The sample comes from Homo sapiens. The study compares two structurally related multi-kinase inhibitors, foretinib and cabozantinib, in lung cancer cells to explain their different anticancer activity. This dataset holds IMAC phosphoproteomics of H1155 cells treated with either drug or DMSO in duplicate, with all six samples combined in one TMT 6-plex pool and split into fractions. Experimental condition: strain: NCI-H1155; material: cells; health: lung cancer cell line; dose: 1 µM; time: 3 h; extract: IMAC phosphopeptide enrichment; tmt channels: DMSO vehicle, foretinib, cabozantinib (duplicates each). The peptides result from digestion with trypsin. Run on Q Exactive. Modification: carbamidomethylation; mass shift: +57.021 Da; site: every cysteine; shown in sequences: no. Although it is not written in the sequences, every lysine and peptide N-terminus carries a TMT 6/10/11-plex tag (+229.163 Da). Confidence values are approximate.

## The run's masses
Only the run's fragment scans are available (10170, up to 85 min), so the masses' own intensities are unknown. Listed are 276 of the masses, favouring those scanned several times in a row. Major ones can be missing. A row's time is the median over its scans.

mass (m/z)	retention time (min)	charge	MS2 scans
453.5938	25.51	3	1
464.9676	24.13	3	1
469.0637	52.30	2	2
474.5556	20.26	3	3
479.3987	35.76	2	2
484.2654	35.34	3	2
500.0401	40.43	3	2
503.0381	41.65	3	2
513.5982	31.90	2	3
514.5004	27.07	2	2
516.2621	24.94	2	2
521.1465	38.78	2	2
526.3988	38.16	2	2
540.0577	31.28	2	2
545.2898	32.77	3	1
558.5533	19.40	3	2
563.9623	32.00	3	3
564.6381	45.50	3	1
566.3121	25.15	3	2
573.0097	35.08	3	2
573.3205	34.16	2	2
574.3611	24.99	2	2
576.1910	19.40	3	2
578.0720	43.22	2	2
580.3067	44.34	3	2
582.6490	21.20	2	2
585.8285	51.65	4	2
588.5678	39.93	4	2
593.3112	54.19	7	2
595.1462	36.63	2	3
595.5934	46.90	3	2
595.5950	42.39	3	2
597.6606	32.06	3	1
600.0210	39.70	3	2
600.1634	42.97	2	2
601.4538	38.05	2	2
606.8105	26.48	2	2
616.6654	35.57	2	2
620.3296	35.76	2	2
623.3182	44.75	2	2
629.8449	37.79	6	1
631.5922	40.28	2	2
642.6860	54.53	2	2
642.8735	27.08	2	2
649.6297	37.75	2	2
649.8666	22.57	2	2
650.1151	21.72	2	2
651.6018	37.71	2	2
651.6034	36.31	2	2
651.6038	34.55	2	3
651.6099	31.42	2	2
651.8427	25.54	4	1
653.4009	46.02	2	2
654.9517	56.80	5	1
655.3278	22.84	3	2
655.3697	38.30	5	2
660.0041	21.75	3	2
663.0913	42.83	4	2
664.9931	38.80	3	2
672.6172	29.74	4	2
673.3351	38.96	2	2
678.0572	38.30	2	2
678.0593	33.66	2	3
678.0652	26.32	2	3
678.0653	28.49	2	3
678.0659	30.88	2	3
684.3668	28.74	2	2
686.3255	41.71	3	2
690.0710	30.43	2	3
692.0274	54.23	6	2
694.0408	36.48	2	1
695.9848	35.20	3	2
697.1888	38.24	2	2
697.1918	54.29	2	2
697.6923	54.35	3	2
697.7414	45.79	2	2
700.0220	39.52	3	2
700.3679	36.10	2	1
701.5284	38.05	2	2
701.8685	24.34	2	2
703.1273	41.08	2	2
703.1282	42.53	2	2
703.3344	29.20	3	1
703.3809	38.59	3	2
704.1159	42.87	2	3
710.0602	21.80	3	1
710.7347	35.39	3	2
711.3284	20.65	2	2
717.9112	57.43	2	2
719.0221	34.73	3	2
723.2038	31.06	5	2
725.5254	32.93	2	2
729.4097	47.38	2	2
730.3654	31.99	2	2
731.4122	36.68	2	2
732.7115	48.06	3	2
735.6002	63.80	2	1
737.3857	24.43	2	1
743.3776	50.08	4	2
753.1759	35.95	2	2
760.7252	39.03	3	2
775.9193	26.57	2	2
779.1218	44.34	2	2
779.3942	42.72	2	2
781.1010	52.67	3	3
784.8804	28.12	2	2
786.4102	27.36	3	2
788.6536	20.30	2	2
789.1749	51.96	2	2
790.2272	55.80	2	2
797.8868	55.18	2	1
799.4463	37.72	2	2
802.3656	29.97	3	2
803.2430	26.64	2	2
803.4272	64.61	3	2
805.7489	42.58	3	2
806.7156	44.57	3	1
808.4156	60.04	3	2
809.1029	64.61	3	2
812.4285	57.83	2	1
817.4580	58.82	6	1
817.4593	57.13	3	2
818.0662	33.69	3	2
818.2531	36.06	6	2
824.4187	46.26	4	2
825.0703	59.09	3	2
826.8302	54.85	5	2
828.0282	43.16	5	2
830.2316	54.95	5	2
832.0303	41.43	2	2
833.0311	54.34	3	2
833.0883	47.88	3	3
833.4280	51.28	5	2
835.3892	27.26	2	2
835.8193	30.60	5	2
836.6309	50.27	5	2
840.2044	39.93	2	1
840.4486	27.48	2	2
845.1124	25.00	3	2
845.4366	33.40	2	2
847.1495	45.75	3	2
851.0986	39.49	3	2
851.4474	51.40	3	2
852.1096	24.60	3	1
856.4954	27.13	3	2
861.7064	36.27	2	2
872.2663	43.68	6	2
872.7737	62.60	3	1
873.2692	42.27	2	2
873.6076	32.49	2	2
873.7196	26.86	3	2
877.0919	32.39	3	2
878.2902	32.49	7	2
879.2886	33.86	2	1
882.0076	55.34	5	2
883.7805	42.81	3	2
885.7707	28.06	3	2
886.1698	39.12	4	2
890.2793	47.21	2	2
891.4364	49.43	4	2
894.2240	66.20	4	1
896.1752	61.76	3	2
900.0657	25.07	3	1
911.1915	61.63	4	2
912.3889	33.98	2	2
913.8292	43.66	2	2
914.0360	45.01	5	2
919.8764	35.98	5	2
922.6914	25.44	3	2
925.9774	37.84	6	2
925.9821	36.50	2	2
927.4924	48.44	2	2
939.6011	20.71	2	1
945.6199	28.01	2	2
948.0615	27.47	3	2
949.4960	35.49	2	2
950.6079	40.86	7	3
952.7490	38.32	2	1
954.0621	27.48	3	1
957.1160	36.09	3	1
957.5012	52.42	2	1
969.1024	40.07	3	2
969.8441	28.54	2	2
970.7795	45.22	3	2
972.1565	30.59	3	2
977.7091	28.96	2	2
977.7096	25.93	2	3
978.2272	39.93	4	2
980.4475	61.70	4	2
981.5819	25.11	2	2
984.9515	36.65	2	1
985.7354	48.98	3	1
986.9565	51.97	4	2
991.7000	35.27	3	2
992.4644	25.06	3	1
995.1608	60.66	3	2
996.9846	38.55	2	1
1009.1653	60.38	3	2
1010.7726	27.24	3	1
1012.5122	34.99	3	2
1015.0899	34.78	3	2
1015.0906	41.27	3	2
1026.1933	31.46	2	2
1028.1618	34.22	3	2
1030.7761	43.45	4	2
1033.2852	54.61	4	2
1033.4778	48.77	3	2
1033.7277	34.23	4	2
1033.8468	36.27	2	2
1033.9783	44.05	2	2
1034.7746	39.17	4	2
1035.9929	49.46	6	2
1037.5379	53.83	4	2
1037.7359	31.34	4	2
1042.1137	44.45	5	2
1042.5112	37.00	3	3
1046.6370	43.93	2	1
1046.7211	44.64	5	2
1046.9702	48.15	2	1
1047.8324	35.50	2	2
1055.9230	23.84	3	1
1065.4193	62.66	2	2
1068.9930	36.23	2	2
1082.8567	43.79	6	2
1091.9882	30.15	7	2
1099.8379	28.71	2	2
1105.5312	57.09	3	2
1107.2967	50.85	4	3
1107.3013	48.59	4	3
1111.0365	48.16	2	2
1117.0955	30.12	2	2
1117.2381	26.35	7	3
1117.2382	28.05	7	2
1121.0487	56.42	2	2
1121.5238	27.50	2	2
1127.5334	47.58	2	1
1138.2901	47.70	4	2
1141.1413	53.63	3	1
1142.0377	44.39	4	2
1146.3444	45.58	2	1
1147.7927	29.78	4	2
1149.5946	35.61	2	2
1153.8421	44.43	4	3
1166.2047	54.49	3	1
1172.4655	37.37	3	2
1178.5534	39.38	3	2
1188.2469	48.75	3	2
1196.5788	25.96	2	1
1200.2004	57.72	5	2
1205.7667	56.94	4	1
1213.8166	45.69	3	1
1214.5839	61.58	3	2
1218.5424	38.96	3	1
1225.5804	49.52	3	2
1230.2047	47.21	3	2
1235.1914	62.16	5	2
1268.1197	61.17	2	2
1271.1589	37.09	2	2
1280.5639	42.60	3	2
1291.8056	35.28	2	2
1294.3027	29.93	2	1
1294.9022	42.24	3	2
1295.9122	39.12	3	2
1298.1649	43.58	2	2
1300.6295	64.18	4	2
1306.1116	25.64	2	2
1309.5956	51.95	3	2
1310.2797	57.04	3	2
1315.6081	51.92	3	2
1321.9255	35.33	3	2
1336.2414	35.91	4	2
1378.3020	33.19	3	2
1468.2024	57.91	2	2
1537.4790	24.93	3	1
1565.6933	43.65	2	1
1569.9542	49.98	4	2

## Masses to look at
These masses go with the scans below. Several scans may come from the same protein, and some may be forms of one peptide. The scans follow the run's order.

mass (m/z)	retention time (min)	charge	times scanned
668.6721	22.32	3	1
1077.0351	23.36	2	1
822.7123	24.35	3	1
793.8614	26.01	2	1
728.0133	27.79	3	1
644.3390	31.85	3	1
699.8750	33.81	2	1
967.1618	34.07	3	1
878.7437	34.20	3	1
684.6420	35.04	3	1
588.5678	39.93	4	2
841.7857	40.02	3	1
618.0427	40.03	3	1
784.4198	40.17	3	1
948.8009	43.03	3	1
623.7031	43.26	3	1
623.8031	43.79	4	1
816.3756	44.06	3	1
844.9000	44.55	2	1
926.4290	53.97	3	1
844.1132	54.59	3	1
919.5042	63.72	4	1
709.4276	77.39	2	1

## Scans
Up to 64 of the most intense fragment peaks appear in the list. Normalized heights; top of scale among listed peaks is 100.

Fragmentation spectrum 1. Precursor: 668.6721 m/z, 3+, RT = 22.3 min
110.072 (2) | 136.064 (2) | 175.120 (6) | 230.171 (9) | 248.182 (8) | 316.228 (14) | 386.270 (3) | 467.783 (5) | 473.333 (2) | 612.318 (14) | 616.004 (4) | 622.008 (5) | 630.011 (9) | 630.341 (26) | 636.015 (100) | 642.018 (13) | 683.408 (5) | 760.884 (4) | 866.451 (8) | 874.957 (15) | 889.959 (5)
Assignment: RLS[+79.9663]DCESTDVKR
Match confidence: likely
Alternatives: none close
Assigned peaks: [(175.120, "y1"), (230.171, "intact tag"), (316.228, "y3^2"), (386.270, "b1"), (467.783, "y6^2"), (612.318, "y8^2"), (636.015, "prec-H3PO4^3"), (683.408, "b4-H3PO4"), (760.884, "y11-H3PO4^2"), (866.451, "b11-H3PO4^2")]

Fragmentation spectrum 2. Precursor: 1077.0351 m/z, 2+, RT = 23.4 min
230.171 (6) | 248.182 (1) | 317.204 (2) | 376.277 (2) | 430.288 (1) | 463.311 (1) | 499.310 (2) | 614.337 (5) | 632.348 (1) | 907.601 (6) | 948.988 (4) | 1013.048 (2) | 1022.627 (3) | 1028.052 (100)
Assignment: SLSDS[+79.9663]ESDDSKSK via the M+1 peak
Match confidence: possible
Alternatives: SLSDSES[+79.9663]DDSKSK via the M+1 peak (unlikely); SLS[+79.9663]DSESDDSKSK via the M+1 peak (unlikely)
The fragments leave the site open.
Assigned peaks, taking the likeliest candidate: [(230.171, "intact tag"), (317.204, "b1"), (376.277, "y1"), (430.288, "b2"), (463.311, "y2"), (499.310, "b3-H2O"), (614.337, "b4-H2O"), (632.348, "b4"), (907.601, "y4"), (1022.627, "y5")]

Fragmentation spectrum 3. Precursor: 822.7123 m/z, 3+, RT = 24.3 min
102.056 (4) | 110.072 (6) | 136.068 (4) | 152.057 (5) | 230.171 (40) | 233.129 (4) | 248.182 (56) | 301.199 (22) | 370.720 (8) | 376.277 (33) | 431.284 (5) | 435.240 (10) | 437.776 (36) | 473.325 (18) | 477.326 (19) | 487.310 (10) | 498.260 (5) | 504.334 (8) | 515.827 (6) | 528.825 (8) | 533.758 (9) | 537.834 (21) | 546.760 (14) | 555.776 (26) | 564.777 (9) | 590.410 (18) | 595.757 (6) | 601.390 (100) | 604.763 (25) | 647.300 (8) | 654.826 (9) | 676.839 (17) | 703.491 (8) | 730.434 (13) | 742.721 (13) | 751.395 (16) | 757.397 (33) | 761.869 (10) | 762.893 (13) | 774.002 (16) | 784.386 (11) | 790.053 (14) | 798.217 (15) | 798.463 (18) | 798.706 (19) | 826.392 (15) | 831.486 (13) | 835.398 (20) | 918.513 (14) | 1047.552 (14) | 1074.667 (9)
Assignment: SRPTS[+79.9663]EGS[+79.9663]DIESTEPQK
Match confidence: possible
Alternatives: S[+79.9663]RPTSEGS[+79.9663]DIESTEPQK (unlikely); SRPT[+79.9663]SEGS[+79.9663]DIESTEPQK (unlikely)
The fragments leave the site open.
Assigned peaks, taking the likeliest candidate: [(102.056, "imm E"), (230.171, "intact tag"), (301.199, "y3^2"), (370.720, "b5-H3PO4^2"), (376.277, "y1"), (435.240, "b6-H3PO4^2"), (487.310, "y2-NH3"), (504.334, "y2"), (601.390, "y3"), (604.763, "b9-H3PO4^2"), (730.434, "y4"), (790.053, "prec-H3PO4^3"), (831.486, "y5"), (918.513, "y6"), (1047.552, "y7")]

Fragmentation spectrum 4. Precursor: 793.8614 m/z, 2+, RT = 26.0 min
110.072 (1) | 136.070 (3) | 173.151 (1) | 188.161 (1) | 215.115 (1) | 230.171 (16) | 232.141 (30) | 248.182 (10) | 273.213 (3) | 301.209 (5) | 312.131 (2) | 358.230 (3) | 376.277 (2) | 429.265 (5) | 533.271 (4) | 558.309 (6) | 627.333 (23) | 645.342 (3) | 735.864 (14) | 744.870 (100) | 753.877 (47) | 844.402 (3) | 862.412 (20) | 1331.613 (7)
Assignment: AGAES[+79.9663]PTMSVDGR
Match confidence: confident
Alternatives: none close
Assigned peaks: [(215.115, "y2-NH3"), (230.171, "intact tag"), (232.141, "y2"), (273.213, "a1"), (301.209, "b1"), (358.230, "b2"), (429.265, "b3"), (533.271, "y5"), (558.309, "b4"), (627.333, "b5-H3PO4"), (744.870, "prec-H3PO4^2"), (844.402, "y8-H2O"), (862.412, "y8")]

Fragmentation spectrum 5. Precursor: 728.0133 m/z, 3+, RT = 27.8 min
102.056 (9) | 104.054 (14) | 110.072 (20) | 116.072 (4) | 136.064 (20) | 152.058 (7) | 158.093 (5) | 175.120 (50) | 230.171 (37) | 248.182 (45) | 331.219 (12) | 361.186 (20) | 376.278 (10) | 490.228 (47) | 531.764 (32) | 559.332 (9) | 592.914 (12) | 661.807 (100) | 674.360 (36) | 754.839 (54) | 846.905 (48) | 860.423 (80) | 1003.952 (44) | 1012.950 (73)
Assignment: TVEDADMELTSRDEGER
Match confidence: confident
Alternatives: none close
Assigned peaks: [(102.056, "imm E"), (104.054, "imm M"), (158.093, "y1-NH3"), (175.120, "y1"), (230.171, "intact tag"), (331.219, "b1"), (361.186, "y3"), (490.228, "y4"), (531.764, "y9^2"), (559.332, "b3"), (661.807, "y11^2"), (674.360, "b4"), (754.839, "y13^2"), (846.905, "b13^2"), (860.423, "b6")]

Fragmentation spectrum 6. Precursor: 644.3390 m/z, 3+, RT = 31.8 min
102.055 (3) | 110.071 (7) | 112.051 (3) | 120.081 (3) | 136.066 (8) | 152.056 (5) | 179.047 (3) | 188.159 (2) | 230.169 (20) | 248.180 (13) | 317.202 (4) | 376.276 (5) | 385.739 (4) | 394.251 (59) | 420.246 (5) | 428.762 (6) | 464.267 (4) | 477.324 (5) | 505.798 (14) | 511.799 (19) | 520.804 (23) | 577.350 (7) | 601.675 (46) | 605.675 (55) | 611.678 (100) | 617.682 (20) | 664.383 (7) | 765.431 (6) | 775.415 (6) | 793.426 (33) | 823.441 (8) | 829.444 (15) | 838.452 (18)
Assignment: SFLSEPSS[+79.9663]PGRTK
Match confidence: probable
Alternatives: none close
Assigned peaks: [(102.055, "imm E"), (120.081, "imm F"), (230.169, "intact tag"), (317.202, "b1"), (376.276, "y1"), (385.739, "y5-NH3^2"), (394.251, "y5^2"), (428.762, "y6-H3PO4^2"), (464.267, "b2"), (477.324, "y2"), (520.804, "y8-H3PO4^2"), (577.350, "b3"), (611.678, "prec-H3PO4^3"), (664.383, "b4"), (765.431, "a5"), (775.415, "b5-H2O"), (793.426, "b5")]

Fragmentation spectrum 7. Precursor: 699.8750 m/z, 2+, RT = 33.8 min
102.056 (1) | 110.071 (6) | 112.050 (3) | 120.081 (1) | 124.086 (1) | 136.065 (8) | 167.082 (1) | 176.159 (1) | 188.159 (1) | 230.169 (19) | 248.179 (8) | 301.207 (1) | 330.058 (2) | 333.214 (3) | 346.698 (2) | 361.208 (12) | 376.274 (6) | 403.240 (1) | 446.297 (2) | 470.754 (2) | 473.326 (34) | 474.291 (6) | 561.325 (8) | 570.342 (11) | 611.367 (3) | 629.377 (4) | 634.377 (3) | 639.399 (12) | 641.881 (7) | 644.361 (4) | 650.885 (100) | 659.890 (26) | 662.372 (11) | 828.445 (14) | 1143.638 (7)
Assignment: MISTPS[+79.9663]PK
Match confidence: confident
Alternatives: none close
Assigned peaks: [(230.169, "intact tag"), (333.214, "a1"), (361.208, "b1"), (376.274, "y1"), (446.297, "a2"), (473.326, "y2"), (474.291, "b2"), (561.325, "b3"), (634.377, "a4"), (639.399, "y4-H3PO4"), (644.361, "b4-H2O"), (650.885, "prec-H3PO4^2"), (662.372, "b4"), (828.445, "b6-H3PO4")]

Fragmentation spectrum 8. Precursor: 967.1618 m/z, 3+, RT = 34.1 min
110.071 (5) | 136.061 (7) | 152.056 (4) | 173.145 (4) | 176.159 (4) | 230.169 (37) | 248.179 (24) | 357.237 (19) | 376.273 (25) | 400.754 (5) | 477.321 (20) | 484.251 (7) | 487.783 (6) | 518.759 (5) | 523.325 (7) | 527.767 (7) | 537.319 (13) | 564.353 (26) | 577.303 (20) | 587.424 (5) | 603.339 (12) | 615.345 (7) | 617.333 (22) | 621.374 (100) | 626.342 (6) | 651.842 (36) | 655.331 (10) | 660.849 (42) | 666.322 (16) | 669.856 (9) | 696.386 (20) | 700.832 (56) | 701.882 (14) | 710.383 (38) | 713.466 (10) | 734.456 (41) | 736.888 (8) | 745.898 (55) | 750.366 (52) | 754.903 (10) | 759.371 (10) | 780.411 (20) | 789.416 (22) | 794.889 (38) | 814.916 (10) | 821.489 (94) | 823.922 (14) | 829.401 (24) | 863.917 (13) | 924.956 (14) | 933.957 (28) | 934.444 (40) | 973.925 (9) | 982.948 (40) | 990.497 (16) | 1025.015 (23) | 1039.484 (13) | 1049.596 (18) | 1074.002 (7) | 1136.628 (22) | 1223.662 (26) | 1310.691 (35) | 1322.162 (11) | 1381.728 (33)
Assignment: KGS[+79.9663]SSSVCSVASSSDISLGSTK via the M+1 peak
Match confidence: probable
Alternatives: KGSS[+79.9663]SSVCSVASSSDISLGSTK via the M+1 peak (unlikely)
The fragments leave the site open.
Assigned peaks, taking the likeliest candidate: [(230.169, "intact tag"), (357.237, "b3-H3PO4^2"), (376.273, "y1"), (400.754, "b4-H3PO4^2"), (477.321, "y2"), (484.251, "b5-H2O^2"), (487.783, "b6-H3PO4^2"), (527.767, "b6-H2O^2"), (537.319, "b7-H3PO4^2"), (564.353, "y3"), (577.303, "b7-H2O^2"), (587.424, "b1"), (617.333, "b8-H3PO4^2"), (621.374, "y4"), (660.849, "b9-H3PO4^2"), (666.322, "b8^2"), (700.832, "b9-H2O^2"), (710.383, "b10-H3PO4^2"), (713.466, "b3-H3PO4"), (734.456, "y5"), (745.898, "b11-H3PO4^2"), (750.366, "b10-H2O^2"), (759.371, "b10^2"), (789.416, "b12-H3PO4^2"), (794.889, "b11^2"), (821.489, "y6"), (829.401, "b12-H2O^2"), (933.957, "b15-H3PO4^2"), (982.948, "b15^2"), (990.497, "b16-H3PO4^2"), (1039.484, "b16^2"), (1049.596, "y8"), (1074.002, "b17-H2O^2"), (1136.628, "y9"), (1223.662, "y10"), (1310.691, "y11"), (1381.728, "y12")]

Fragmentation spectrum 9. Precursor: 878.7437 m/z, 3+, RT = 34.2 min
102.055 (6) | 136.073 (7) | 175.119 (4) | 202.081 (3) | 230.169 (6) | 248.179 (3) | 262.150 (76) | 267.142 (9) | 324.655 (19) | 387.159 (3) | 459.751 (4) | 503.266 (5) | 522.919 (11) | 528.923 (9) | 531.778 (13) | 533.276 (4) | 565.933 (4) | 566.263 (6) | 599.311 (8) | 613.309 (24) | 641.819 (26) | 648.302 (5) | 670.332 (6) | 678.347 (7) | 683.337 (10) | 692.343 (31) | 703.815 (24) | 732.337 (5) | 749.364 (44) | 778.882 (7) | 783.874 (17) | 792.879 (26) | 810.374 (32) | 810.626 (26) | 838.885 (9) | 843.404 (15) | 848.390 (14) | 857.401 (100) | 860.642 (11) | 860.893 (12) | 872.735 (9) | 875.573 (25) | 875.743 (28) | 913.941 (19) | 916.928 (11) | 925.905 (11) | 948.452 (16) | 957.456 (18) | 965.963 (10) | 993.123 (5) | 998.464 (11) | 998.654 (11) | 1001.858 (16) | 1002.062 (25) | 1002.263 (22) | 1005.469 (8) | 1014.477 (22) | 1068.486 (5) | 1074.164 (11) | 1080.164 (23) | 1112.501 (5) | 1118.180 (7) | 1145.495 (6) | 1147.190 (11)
Assignment: KDELS[+79.9663]DWSLAGEDDRDSR via the M+2 peak
Match confidence: likely
Alternatives: none close
Assigned peaks: [(102.055, "imm E"), (175.119, "y1"), (230.169, "intact tag"), (262.150, "y2"), (267.142, "y4^2"), (324.655, "y5^2"), (533.276, "y4"), (648.302, "y5"), (703.815, "y12^2")]

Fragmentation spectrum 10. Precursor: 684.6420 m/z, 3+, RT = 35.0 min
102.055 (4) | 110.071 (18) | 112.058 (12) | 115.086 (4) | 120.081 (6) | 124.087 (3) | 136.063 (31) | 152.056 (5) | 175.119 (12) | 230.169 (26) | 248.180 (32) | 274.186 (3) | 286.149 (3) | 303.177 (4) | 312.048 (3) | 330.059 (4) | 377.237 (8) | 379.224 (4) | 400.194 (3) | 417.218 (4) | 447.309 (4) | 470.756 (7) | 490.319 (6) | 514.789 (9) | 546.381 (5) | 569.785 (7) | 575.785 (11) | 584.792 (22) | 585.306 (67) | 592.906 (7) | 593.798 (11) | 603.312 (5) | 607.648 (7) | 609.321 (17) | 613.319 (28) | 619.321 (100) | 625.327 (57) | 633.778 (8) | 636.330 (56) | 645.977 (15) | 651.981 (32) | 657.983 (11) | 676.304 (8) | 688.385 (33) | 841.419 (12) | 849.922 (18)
Assignment: FLES[+79.9663]PSRSSS[+79.9663]PANQR
Match confidence: likely
Alternatives: FLES[+79.9663]PSRSS[+79.9663]SPANQR (unlikely); FLES[+79.9663]PSRS[+79.9663]SSPANQR (unlikely)
The fragments leave the site open.
Assigned peaks, taking the likeliest candidate: [(102.055, "imm E"), (120.081, "imm F"), (175.119, "y1"), (230.169, "intact tag"), (286.149, "y2-NH3"), (303.177, "y2"), (377.237, "b1"), (400.194, "y3-NH3"), (417.218, "y3"), (490.319, "b2"), (514.789, "b7-H3PO4^2"), (584.792, "y11-H3PO4^2"), (585.306, "y5"), (633.778, "y11^2"), (651.981, "prec-H3PO4^3"), (688.385, "b4-H3PO4")]

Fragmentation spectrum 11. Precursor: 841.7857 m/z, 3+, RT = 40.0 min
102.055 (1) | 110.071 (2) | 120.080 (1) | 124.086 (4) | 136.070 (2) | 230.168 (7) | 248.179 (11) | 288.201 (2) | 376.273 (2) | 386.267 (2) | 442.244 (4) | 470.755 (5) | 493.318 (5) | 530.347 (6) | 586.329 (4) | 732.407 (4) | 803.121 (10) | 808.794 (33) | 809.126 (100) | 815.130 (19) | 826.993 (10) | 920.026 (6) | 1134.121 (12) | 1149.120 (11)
Assignment: RMS[+79.9663]GEPIQTVESIRVPGK via the M+1 peak
Match confidence: probable
Alternatives: none close
Assigned peaks: [(102.055, "imm E"), (230.168, "intact tag"), (376.273, "y1"), (386.267, "b1"), (493.318, "y7^2"), (530.347, "y3"), (586.329, "b3-H3PO4"), (808.794, "prec-H3PO4^3"), (809.126, "prec-H3PO4^3 iso1"), (826.993, "y13^2"), (920.026, "y15^2")]

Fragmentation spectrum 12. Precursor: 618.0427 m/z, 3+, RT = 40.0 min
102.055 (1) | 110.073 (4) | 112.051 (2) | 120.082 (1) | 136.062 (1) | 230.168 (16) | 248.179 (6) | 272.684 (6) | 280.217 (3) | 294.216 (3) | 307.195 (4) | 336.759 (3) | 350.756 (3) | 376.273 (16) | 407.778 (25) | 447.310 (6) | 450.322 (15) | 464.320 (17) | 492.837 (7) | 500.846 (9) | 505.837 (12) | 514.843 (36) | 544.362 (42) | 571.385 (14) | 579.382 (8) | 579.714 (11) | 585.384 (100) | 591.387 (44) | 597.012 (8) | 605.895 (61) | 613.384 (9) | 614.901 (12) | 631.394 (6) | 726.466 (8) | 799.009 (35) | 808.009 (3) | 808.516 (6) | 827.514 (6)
Assignment: KLNLTLS[+79.9663]PAK
Match confidence: confident
Alternatives: none close
Assigned peaks: [(230.168, "intact tag"), (272.684, "y3^2"), (294.216, "b1^2"), (307.195, "y4-H3PO4^2"), (350.756, "b2^2"), (376.273, "y1"), (407.778, "b3^2"), (447.310, "y2"), (464.320, "b4^2"), (505.837, "b5-H2O^2"), (514.843, "b5^2"), (544.362, "y3"), (571.385, "b6^2"), (585.384, "prec-H3PO4^3"), (605.895, "b7-H3PO4^2"), (613.384, "y4-H3PO4"), (726.466, "y5-H3PO4"), (827.514, "y6-H3PO4")]

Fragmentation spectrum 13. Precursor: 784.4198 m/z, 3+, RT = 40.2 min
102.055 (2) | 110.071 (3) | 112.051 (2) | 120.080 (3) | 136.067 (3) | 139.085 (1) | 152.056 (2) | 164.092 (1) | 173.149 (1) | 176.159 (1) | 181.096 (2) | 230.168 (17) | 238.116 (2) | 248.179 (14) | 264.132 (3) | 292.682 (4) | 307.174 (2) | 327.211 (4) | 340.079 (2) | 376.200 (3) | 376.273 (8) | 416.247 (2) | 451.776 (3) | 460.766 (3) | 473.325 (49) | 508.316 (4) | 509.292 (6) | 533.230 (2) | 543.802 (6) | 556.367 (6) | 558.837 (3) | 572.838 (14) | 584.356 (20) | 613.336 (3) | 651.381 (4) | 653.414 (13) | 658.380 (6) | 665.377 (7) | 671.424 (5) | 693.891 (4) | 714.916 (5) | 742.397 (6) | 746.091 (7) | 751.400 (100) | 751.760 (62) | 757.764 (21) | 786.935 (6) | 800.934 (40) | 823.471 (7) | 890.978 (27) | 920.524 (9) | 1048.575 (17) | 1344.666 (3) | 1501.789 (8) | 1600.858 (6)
Assignment: WEKLEGQGDVPT[+79.9663]PK
Match confidence: confident
Alternatives: none close
Assigned peaks: [(102.055, "imm E"), (230.168, "intact tag"), (327.211, "y4-H3PO4^2"), (376.200, "y4^2"), (376.273, "y1"), (416.247, "b1"), (451.776, "b3^2"), (473.325, "y2"), (508.316, "b4^2"), (556.367, "y3-H3PO4"), (572.838, "b5^2"), (653.414, "y4-H3PO4"), (665.377, "b7^2"), (693.891, "b8^2"), (742.397, "b9-H2O^2"), (751.400, "y4"), (751.760, "prec-H3PO4^3"), (800.934, "b10^2"), (890.978, "b12-H3PO4^2"), (1501.789, "b9"), (1600.858, "b10")]

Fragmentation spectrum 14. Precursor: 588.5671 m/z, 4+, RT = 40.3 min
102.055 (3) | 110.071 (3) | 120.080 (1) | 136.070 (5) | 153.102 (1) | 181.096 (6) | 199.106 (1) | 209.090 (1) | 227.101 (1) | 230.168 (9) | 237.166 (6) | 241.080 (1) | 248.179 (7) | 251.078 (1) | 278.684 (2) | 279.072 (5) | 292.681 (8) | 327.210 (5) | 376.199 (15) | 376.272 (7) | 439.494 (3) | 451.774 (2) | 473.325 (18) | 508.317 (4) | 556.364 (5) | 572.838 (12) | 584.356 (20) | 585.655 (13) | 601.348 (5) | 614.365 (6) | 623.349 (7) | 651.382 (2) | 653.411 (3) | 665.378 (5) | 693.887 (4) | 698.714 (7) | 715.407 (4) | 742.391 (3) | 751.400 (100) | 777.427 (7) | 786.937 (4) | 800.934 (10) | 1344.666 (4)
The same neutral mass as scan 13, in a different charge state and at about the same time. Shared peaks include scan 13's b4^2, b5^2, b7^2, b8^2, b10^2, y1, y2 and y4^2.
Assignment: WEKLEGQGDVPT[+79.9663]PK
Match confidence: confident
Alternatives: none close
Assigned peaks: [(102.055, "imm E"), (230.168, "intact tag"), (237.166, "y2^2"), (251.078, "int. PT[+79.9663]-CO"), (278.684, "y3-H3PO4^2"), (279.072, "int. PT[+79.9663]"), (327.210, "y4-H3PO4^2"), (376.199, "y4^2"), (376.272, "y1"), (451.774, "b3^2"), (473.325, "y2"), (508.317, "b4^2"), (556.364, "y3-H3PO4"), (572.838, "b5^2"), (601.348, "b6^2"), (653.411, "y4-H3PO4"), (665.378, "b7^2"), (693.887, "b8^2"), (742.391, "b9-H2O^2"), (800.934, "b10^2")]

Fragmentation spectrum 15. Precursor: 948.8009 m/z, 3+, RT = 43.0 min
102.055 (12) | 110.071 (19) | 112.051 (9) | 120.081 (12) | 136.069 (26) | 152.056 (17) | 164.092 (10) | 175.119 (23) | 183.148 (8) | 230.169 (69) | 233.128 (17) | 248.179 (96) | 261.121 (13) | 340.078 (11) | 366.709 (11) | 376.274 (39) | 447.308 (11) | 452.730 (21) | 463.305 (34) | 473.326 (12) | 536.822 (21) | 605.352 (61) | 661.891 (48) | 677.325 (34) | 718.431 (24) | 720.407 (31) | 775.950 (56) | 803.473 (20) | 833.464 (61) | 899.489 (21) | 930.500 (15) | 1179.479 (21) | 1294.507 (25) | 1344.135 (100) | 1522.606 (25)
Assignment: ENIKEHLLDDEEEDEEIMR
Match confidence: probable
Alternatives: none close
Assigned peaks: [(102.055, "imm E"), (110.071, "imm H"), (175.119, "y1"), (230.169, "intact tag"), (536.822, "b5^2"), (605.352, "b6^2"), (661.891, "b7^2"), (677.325, "y5"), (718.431, "b8^2"), (775.950, "b9^2"), (833.464, "b10^2"), (1179.479, "y9"), (1294.507, "y10"), (1522.606, "y12")]

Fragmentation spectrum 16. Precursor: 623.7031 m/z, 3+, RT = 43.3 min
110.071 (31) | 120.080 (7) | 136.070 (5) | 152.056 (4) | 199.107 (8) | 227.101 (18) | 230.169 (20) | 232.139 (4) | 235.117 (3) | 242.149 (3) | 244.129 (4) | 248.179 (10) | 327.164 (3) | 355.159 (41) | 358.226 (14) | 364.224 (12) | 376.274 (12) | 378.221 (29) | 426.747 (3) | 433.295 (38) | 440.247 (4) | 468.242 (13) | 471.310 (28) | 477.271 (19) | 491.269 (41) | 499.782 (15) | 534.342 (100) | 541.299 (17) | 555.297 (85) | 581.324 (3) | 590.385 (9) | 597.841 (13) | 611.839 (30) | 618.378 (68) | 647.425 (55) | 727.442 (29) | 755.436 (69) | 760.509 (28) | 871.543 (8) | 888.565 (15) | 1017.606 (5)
Assignment: QLFHPEQLITGK
Match confidence: confident
Alternatives: none close
Assigned peaks: [(110.071, "imm H"), (120.080, "imm F"), (199.107, "int. PE-CO"), (227.101, "int. PE"), (230.169, "intact tag"), (235.117, "int. HP"), (242.149, "int. QL"), (355.159, "int. PEQ"), (358.226, "b1"), (376.274, "y1"), (378.221, "b4^2"), (426.747, "b5^2"), (433.295, "y2"), (468.242, "int. PEQL"), (471.310, "b2"), (491.269, "b6^2"), (534.342, "y3"), (555.297, "b7^2"), (581.324, "int. PEQLI"), (590.385, "a3"), (611.839, "b8^2"), (618.378, "b3"), (647.425, "y4"), (727.442, "a4"), (755.436, "b4"), (760.509, "y5"), (871.543, "y6-NH3"), (888.565, "y6"), (1017.606, "y7")]

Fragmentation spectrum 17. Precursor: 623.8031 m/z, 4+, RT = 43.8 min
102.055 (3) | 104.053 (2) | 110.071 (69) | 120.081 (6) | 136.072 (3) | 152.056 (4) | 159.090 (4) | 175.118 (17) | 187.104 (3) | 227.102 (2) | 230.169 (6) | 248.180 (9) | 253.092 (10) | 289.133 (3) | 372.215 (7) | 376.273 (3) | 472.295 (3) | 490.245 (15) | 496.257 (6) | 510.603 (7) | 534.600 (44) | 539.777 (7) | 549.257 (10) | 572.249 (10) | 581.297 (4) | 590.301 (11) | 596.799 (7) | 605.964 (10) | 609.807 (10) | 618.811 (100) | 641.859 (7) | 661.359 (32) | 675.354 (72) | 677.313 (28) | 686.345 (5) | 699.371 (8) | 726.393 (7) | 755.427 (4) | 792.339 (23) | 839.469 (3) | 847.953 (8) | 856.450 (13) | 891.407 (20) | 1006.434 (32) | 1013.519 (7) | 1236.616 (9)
Assignment: GREMFEVTGLHDVDQGWMR
Match confidence: confident
Alternatives: none close
Assigned peaks: [(102.055, "imm E"), (104.053, "imm M"), (110.071, "imm H"), (120.081, "imm F"), (159.090, "imm W"), (175.118, "y1"), (230.169, "intact tag"), (253.092, "int. HD"), (289.133, "y2-NH3"), (490.245, "b6^2"), (496.257, "b11^3"), (534.600, "b12^3"), (539.777, "b7^2"), (549.257, "y4"), (572.249, "y9^2"), (581.297, "b8-H2O^2"), (590.301, "b8^2"), (605.964, "b14^3"), (609.807, "b9-H2O^2"), (618.811, "b9^2"), (675.354, "b10^2"), (677.313, "y5"), (686.345, "b4-NH3"), (792.339, "y6"), (891.407, "y7"), (1006.434, "y8"), (1236.616, "b9")]

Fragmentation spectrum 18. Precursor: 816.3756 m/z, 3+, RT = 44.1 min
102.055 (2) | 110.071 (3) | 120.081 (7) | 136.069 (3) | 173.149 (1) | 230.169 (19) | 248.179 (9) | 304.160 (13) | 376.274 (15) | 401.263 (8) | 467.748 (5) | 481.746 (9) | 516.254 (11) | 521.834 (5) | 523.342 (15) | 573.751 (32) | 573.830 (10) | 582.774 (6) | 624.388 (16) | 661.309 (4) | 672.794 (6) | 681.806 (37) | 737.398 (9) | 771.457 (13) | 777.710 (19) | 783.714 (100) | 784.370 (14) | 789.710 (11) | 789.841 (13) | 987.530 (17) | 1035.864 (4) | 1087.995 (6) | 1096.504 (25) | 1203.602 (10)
Assignment: GGREGFES[+79.9663]DTDSEFTFK
Match confidence: probable
Alternatives: GGREGFESDT[+79.9663]DSEFTFK (unlikely)
The fragments leave the site open.
Assigned peaks, taking the likeliest candidate: [(102.055, "imm E"), (120.081, "imm F"), (230.169, "intact tag"), (376.274, "y1"), (481.746, "b7^2"), (516.254, "b8-H3PO4^2"), (523.342, "y2"), (624.388, "y3"), (681.806, "b11-H3PO4^2"), (771.457, "y4"), (783.714, "prec-H3PO4^3"), (789.841, "b13-H3PO4^2"), (987.530, "y6"), (1203.602, "y8")]

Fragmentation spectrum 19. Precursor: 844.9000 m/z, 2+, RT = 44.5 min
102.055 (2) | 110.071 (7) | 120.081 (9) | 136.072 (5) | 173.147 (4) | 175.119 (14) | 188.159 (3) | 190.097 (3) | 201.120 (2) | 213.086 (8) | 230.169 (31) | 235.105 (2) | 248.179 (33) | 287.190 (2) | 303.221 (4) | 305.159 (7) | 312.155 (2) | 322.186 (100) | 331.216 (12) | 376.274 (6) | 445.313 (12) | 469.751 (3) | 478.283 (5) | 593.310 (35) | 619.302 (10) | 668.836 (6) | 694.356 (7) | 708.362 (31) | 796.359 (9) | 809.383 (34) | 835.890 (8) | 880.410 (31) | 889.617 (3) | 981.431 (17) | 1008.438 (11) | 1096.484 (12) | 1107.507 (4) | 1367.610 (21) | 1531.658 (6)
Assignment: TFDTN[+0.9840]GDGTIDFR
Match confidence: confident
Alternatives: none close
Assigned peaks: [(120.081, "imm F"), (175.119, "y1"), (230.169, "intact tag"), (303.221, "a1"), (305.159, "y2-NH3"), (322.186, "y2"), (331.216, "b1"), (478.283, "b2"), (593.310, "b3"), (694.356, "b4"), (708.362, "y6"), (809.383, "b5"), (835.890, "prec-H2O^2"), (880.410, "y8"), (981.431, "b7"), (1096.484, "y10"), (1367.610, "b11")]

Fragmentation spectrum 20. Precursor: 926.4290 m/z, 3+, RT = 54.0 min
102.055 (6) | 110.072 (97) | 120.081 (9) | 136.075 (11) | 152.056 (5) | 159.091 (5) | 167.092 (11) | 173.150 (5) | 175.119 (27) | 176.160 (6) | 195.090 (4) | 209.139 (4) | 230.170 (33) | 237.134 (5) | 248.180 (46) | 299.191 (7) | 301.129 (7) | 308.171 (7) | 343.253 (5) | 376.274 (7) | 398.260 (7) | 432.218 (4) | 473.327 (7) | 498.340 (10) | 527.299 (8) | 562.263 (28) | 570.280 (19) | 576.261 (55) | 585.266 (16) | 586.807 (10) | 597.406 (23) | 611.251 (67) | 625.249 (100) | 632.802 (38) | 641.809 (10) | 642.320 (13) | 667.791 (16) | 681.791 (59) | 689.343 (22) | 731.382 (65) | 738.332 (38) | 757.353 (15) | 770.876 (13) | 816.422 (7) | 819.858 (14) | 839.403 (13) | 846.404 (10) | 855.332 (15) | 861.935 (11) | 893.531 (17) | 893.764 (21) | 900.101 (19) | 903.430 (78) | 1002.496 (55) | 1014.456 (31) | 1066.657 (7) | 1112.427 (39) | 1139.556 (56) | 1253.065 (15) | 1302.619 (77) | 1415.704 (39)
Assignment: S[+79.9663]VEDDAEGHLIYHVGDWLQER
Match confidence: confident
Alternatives: none close
Assigned peaks: [(102.055, "imm E"), (110.072, "imm H"), (136.075, "imm Y"), (159.091, "imm W"), (175.119, "y1"), (209.139, "int. HV-CO"), (230.170, "intact tag"), (237.134, "int. HV"), (301.129, "int. YH"), (308.171, "int. GHL"), (398.260, "b2-H3PO4"), (432.218, "y3"), (527.299, "b3-H3PO4"), (570.280, "y9^2"), (576.261, "b9-H3PO4^2"), (625.249, "b9^2"), (632.802, "b10-H3PO4^2"), (681.791, "b10^2"), (689.343, "b11-H3PO4^2"), (731.382, "y5"), (738.332, "b11^2"), (757.353, "b5-H3PO4"), (770.876, "b12-H3PO4^2"), (819.858, "b12^2"), (839.403, "b13-H3PO4^2"), (846.404, "y6"), (855.332, "b5"), (861.935, "y14^2"), (893.764, "prec-H3PO4^3"), (903.430, "y7"), (1002.496, "y8"), (1014.456, "b8-H3PO4"), (1112.427, "b8"), (1139.556, "y9"), (1302.619, "y10"), (1415.704, "y11")]

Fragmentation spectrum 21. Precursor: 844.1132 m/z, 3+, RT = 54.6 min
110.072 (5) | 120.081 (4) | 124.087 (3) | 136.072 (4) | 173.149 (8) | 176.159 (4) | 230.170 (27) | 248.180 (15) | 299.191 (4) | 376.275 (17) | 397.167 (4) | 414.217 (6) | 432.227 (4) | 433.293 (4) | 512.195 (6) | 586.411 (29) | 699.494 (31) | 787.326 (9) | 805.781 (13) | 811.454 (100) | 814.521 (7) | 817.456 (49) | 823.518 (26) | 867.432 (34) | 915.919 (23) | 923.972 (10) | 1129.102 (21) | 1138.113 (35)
Assignment: S[+79.9663]DEEDFVKVEDLPLK
Match confidence: confident
Alternatives: none close
Assigned peaks: [(120.081, "imm F"), (230.170, "intact tag"), (376.275, "y1"), (397.167, "b1"), (414.217, "b2-H3PO4"), (512.195, "b2"), (586.411, "y3"), (699.494, "y4"), (787.326, "b5-H3PO4"), (811.454, "prec-H3PO4^3"), (814.521, "y5"), (823.518, "y10^2"), (867.432, "b11-H3PO4^2"), (923.972, "b12-H3PO4^2")]

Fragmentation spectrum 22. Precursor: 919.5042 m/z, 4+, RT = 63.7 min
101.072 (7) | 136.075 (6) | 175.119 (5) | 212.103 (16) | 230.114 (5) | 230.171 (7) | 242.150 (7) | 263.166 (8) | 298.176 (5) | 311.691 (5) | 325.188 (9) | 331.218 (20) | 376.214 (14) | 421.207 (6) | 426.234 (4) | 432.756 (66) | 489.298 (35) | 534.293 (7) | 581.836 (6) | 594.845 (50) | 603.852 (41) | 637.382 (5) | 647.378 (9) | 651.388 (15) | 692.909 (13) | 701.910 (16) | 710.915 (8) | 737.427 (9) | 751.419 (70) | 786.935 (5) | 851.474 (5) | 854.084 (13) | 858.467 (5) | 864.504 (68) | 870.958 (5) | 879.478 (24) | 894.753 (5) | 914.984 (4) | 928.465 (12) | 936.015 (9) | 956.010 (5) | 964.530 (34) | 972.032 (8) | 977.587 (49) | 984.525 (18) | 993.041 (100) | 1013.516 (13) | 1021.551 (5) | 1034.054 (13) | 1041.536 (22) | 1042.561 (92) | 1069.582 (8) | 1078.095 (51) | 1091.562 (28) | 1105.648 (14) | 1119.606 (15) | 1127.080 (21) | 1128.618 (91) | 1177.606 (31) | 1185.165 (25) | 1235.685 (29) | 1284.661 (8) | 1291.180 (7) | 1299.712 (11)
Assignment: TPPPELLQTLTAVGGIGQLTAAKEES[+79.9663]GGRSR via the M+2 peak
Match confidence: possible
Alternatives: TPPPELLQTLTAVGGIGQLTAAKEESGGRS[+79.9663]R via the M+2 peak (unlikely); TPPPELLQTLTAVGGIGQLT[+79.9663]AAKEESGGRSR via the M+2 peak (unlikely)
The fragments leave the site open.
Assigned peaks, taking the likeliest candidate: [(101.072, "imm Q"), (175.119, "y1"), (212.103, "int. QT-H2O"), (230.114, "int. QT"), (230.171, "intact tag"), (242.150, "int. LQ"), (331.218, "b1"), (421.207, "int. PPPE"), (534.293, "int. PPPEL"), (647.378, "int. PPPELL"), (751.419, "b5"), (786.935, "y13-H3PO4^2"), (864.504, "b6"), (879.478, "y15-H3PO4^2"), (928.465, "y15^2"), (936.015, "y16-H3PO4^2"), (964.530, "y17-H3PO4^2"), (977.587, "b7"), (993.041, "y18-H3PO4^2"), (1013.516, "y17^2"), (1078.095, "y20-H3PO4^2"), (1091.562, "y19^2"), (1105.648, "b8"), (1127.080, "y20^2"), (1128.618, "y21-H3PO4^2"), (1177.606, "y21^2"), (1185.165, "y22-H3PO4^2"), (1235.685, "y23-H3PO4^2"), (1284.661, "y23^2"), (1299.712, "y24-H3PO4^2")]

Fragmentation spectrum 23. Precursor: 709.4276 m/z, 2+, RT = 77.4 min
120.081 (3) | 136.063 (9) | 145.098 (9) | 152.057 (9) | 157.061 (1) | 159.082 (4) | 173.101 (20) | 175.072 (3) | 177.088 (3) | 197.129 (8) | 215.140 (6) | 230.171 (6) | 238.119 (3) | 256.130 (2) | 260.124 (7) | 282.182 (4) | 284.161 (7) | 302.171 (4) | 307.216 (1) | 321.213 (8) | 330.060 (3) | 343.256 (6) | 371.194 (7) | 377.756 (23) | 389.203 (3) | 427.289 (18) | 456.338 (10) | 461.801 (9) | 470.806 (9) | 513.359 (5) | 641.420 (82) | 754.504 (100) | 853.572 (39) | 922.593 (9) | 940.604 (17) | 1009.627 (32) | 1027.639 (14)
Assignment: LIGQIVSSITAS
Match confidence: confident
Alternatives: none close
Assigned peaks: [(157.061, "int. SS-H2O"), (175.072, "int. SS"), (177.088, "y2"), (197.129, "int. IT-H2O"), (215.140, "int. IT"), (230.171, "intact tag"), (260.124, "y3-H2O"), (284.161, "int. SIT-H2O"), (302.171, "int. SIT"), (343.256, "b1"), (389.203, "int. SSIT"), (456.338, "b2"), (513.359, "b3"), (641.420, "b4"), (754.504, "b5"), (853.572, "b6"), (922.593, "b7-H2O"), (940.604, "b7"), (1009.627, "b8-H2O"), (1027.639, "b8")]

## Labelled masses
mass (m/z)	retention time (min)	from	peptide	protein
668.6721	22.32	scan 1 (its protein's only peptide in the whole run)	RLS[+79.9663]DCESTDVKR (uncertain)	SETX, if the peptide is right (rests on one peptide)
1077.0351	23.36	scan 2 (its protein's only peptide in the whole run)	SLSDS[+79.9663]ESDDSKSK via the M+1 peak (site uncertain)	CBX3 (rests on one peptide)
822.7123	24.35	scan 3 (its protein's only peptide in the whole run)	SRPTS[+79.9663]EGS[+79.9663]DIESTEPQK (site uncertain)	LARP7 (rests on one peptide)
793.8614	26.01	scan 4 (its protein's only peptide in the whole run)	AGAES[+79.9663]PTMSVDGR	ZNF217 (rests on one peptide)
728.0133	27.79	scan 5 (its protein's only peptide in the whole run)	TVEDADMELTSRDEGER	ANAPC5 (rests on one peptide)
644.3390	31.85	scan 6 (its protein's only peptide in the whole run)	SFLSEPSS[+79.9663]PGRTK	VIRMA (rests on one peptide)
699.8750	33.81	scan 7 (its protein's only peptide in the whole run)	MISTPS[+79.9663]PK	NCBP3 (rests on one peptide)
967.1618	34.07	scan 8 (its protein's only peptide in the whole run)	KGS[+79.9663]SSSVCSVASSSDISLGSTK via the M+1 peak (site uncertain)	HECTD1 (rests on one peptide)
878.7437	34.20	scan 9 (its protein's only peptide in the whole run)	KDELS[+79.9663]DWSLAGEDDRDSR via the M+2 peak (uncertain)	FXR1, if the peptide is right (rests on one peptide)
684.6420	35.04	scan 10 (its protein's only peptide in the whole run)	FLES[+79.9663]PSRSSS[+79.9663]PANQR (site uncertain)	YEATS2 (rests on one peptide)
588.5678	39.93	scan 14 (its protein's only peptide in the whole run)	WEKLEGQGDVPT[+79.9663]PK	SUGT1 (rests on one peptide)
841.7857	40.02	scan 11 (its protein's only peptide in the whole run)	RMS[+79.9663]GEPIQTVESIRVPGK via the M+1 peak	RPRD2 (rests on one peptide)
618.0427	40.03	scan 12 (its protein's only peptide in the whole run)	KLNLTLS[+79.9663]PAK	CASP8AP2 (rests on one peptide)
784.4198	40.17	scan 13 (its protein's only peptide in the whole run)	WEKLEGQGDVPT[+79.9663]PK	SUGT1 (rests on one peptide)
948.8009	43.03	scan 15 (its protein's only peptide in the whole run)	ENIKEHLLDDEEEDEEIMR	WDR7 (rests on one peptide)
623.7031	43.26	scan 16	QLFHPEQLITGK	TUBA1A (or a close relative)
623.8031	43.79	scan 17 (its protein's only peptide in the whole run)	GREMFEVTGLHDVDQGWMR	CHID1 (rests on one peptide)
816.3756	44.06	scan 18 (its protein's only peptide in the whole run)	GGREGFES[+79.9663]DTDSEFTFK (site uncertain)	LMO7 (rests on one peptide)
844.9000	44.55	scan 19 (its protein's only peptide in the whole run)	TFDTN[+0.9840]GDGTIDFR	HPCAL1 (rests on one peptide)
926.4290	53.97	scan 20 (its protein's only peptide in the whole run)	S[+79.9663]VEDDAEGHLIYHVGDWLQER	CLK2 (rests on one peptide)
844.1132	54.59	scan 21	S[+79.9663]DEEDFVKVEDLPLK	PCM1
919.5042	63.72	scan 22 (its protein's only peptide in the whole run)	TPPPELLQTLTAVGGIGQLTAAKEES[+79.9663]GGRSR via the M+2 peak (site uncertain)	HTT (rests on one peptide)
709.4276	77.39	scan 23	LIGQIVSSITAS	TUBA1A (or a close relative)

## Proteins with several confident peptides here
- Scans 16 and 23: 2 peptides of Tubulin alpha-1A chain (TUBA1A, Q71U36). These scans cover residues 85-96 and 230-241 of its 451 residues. Each could also come from a close relative.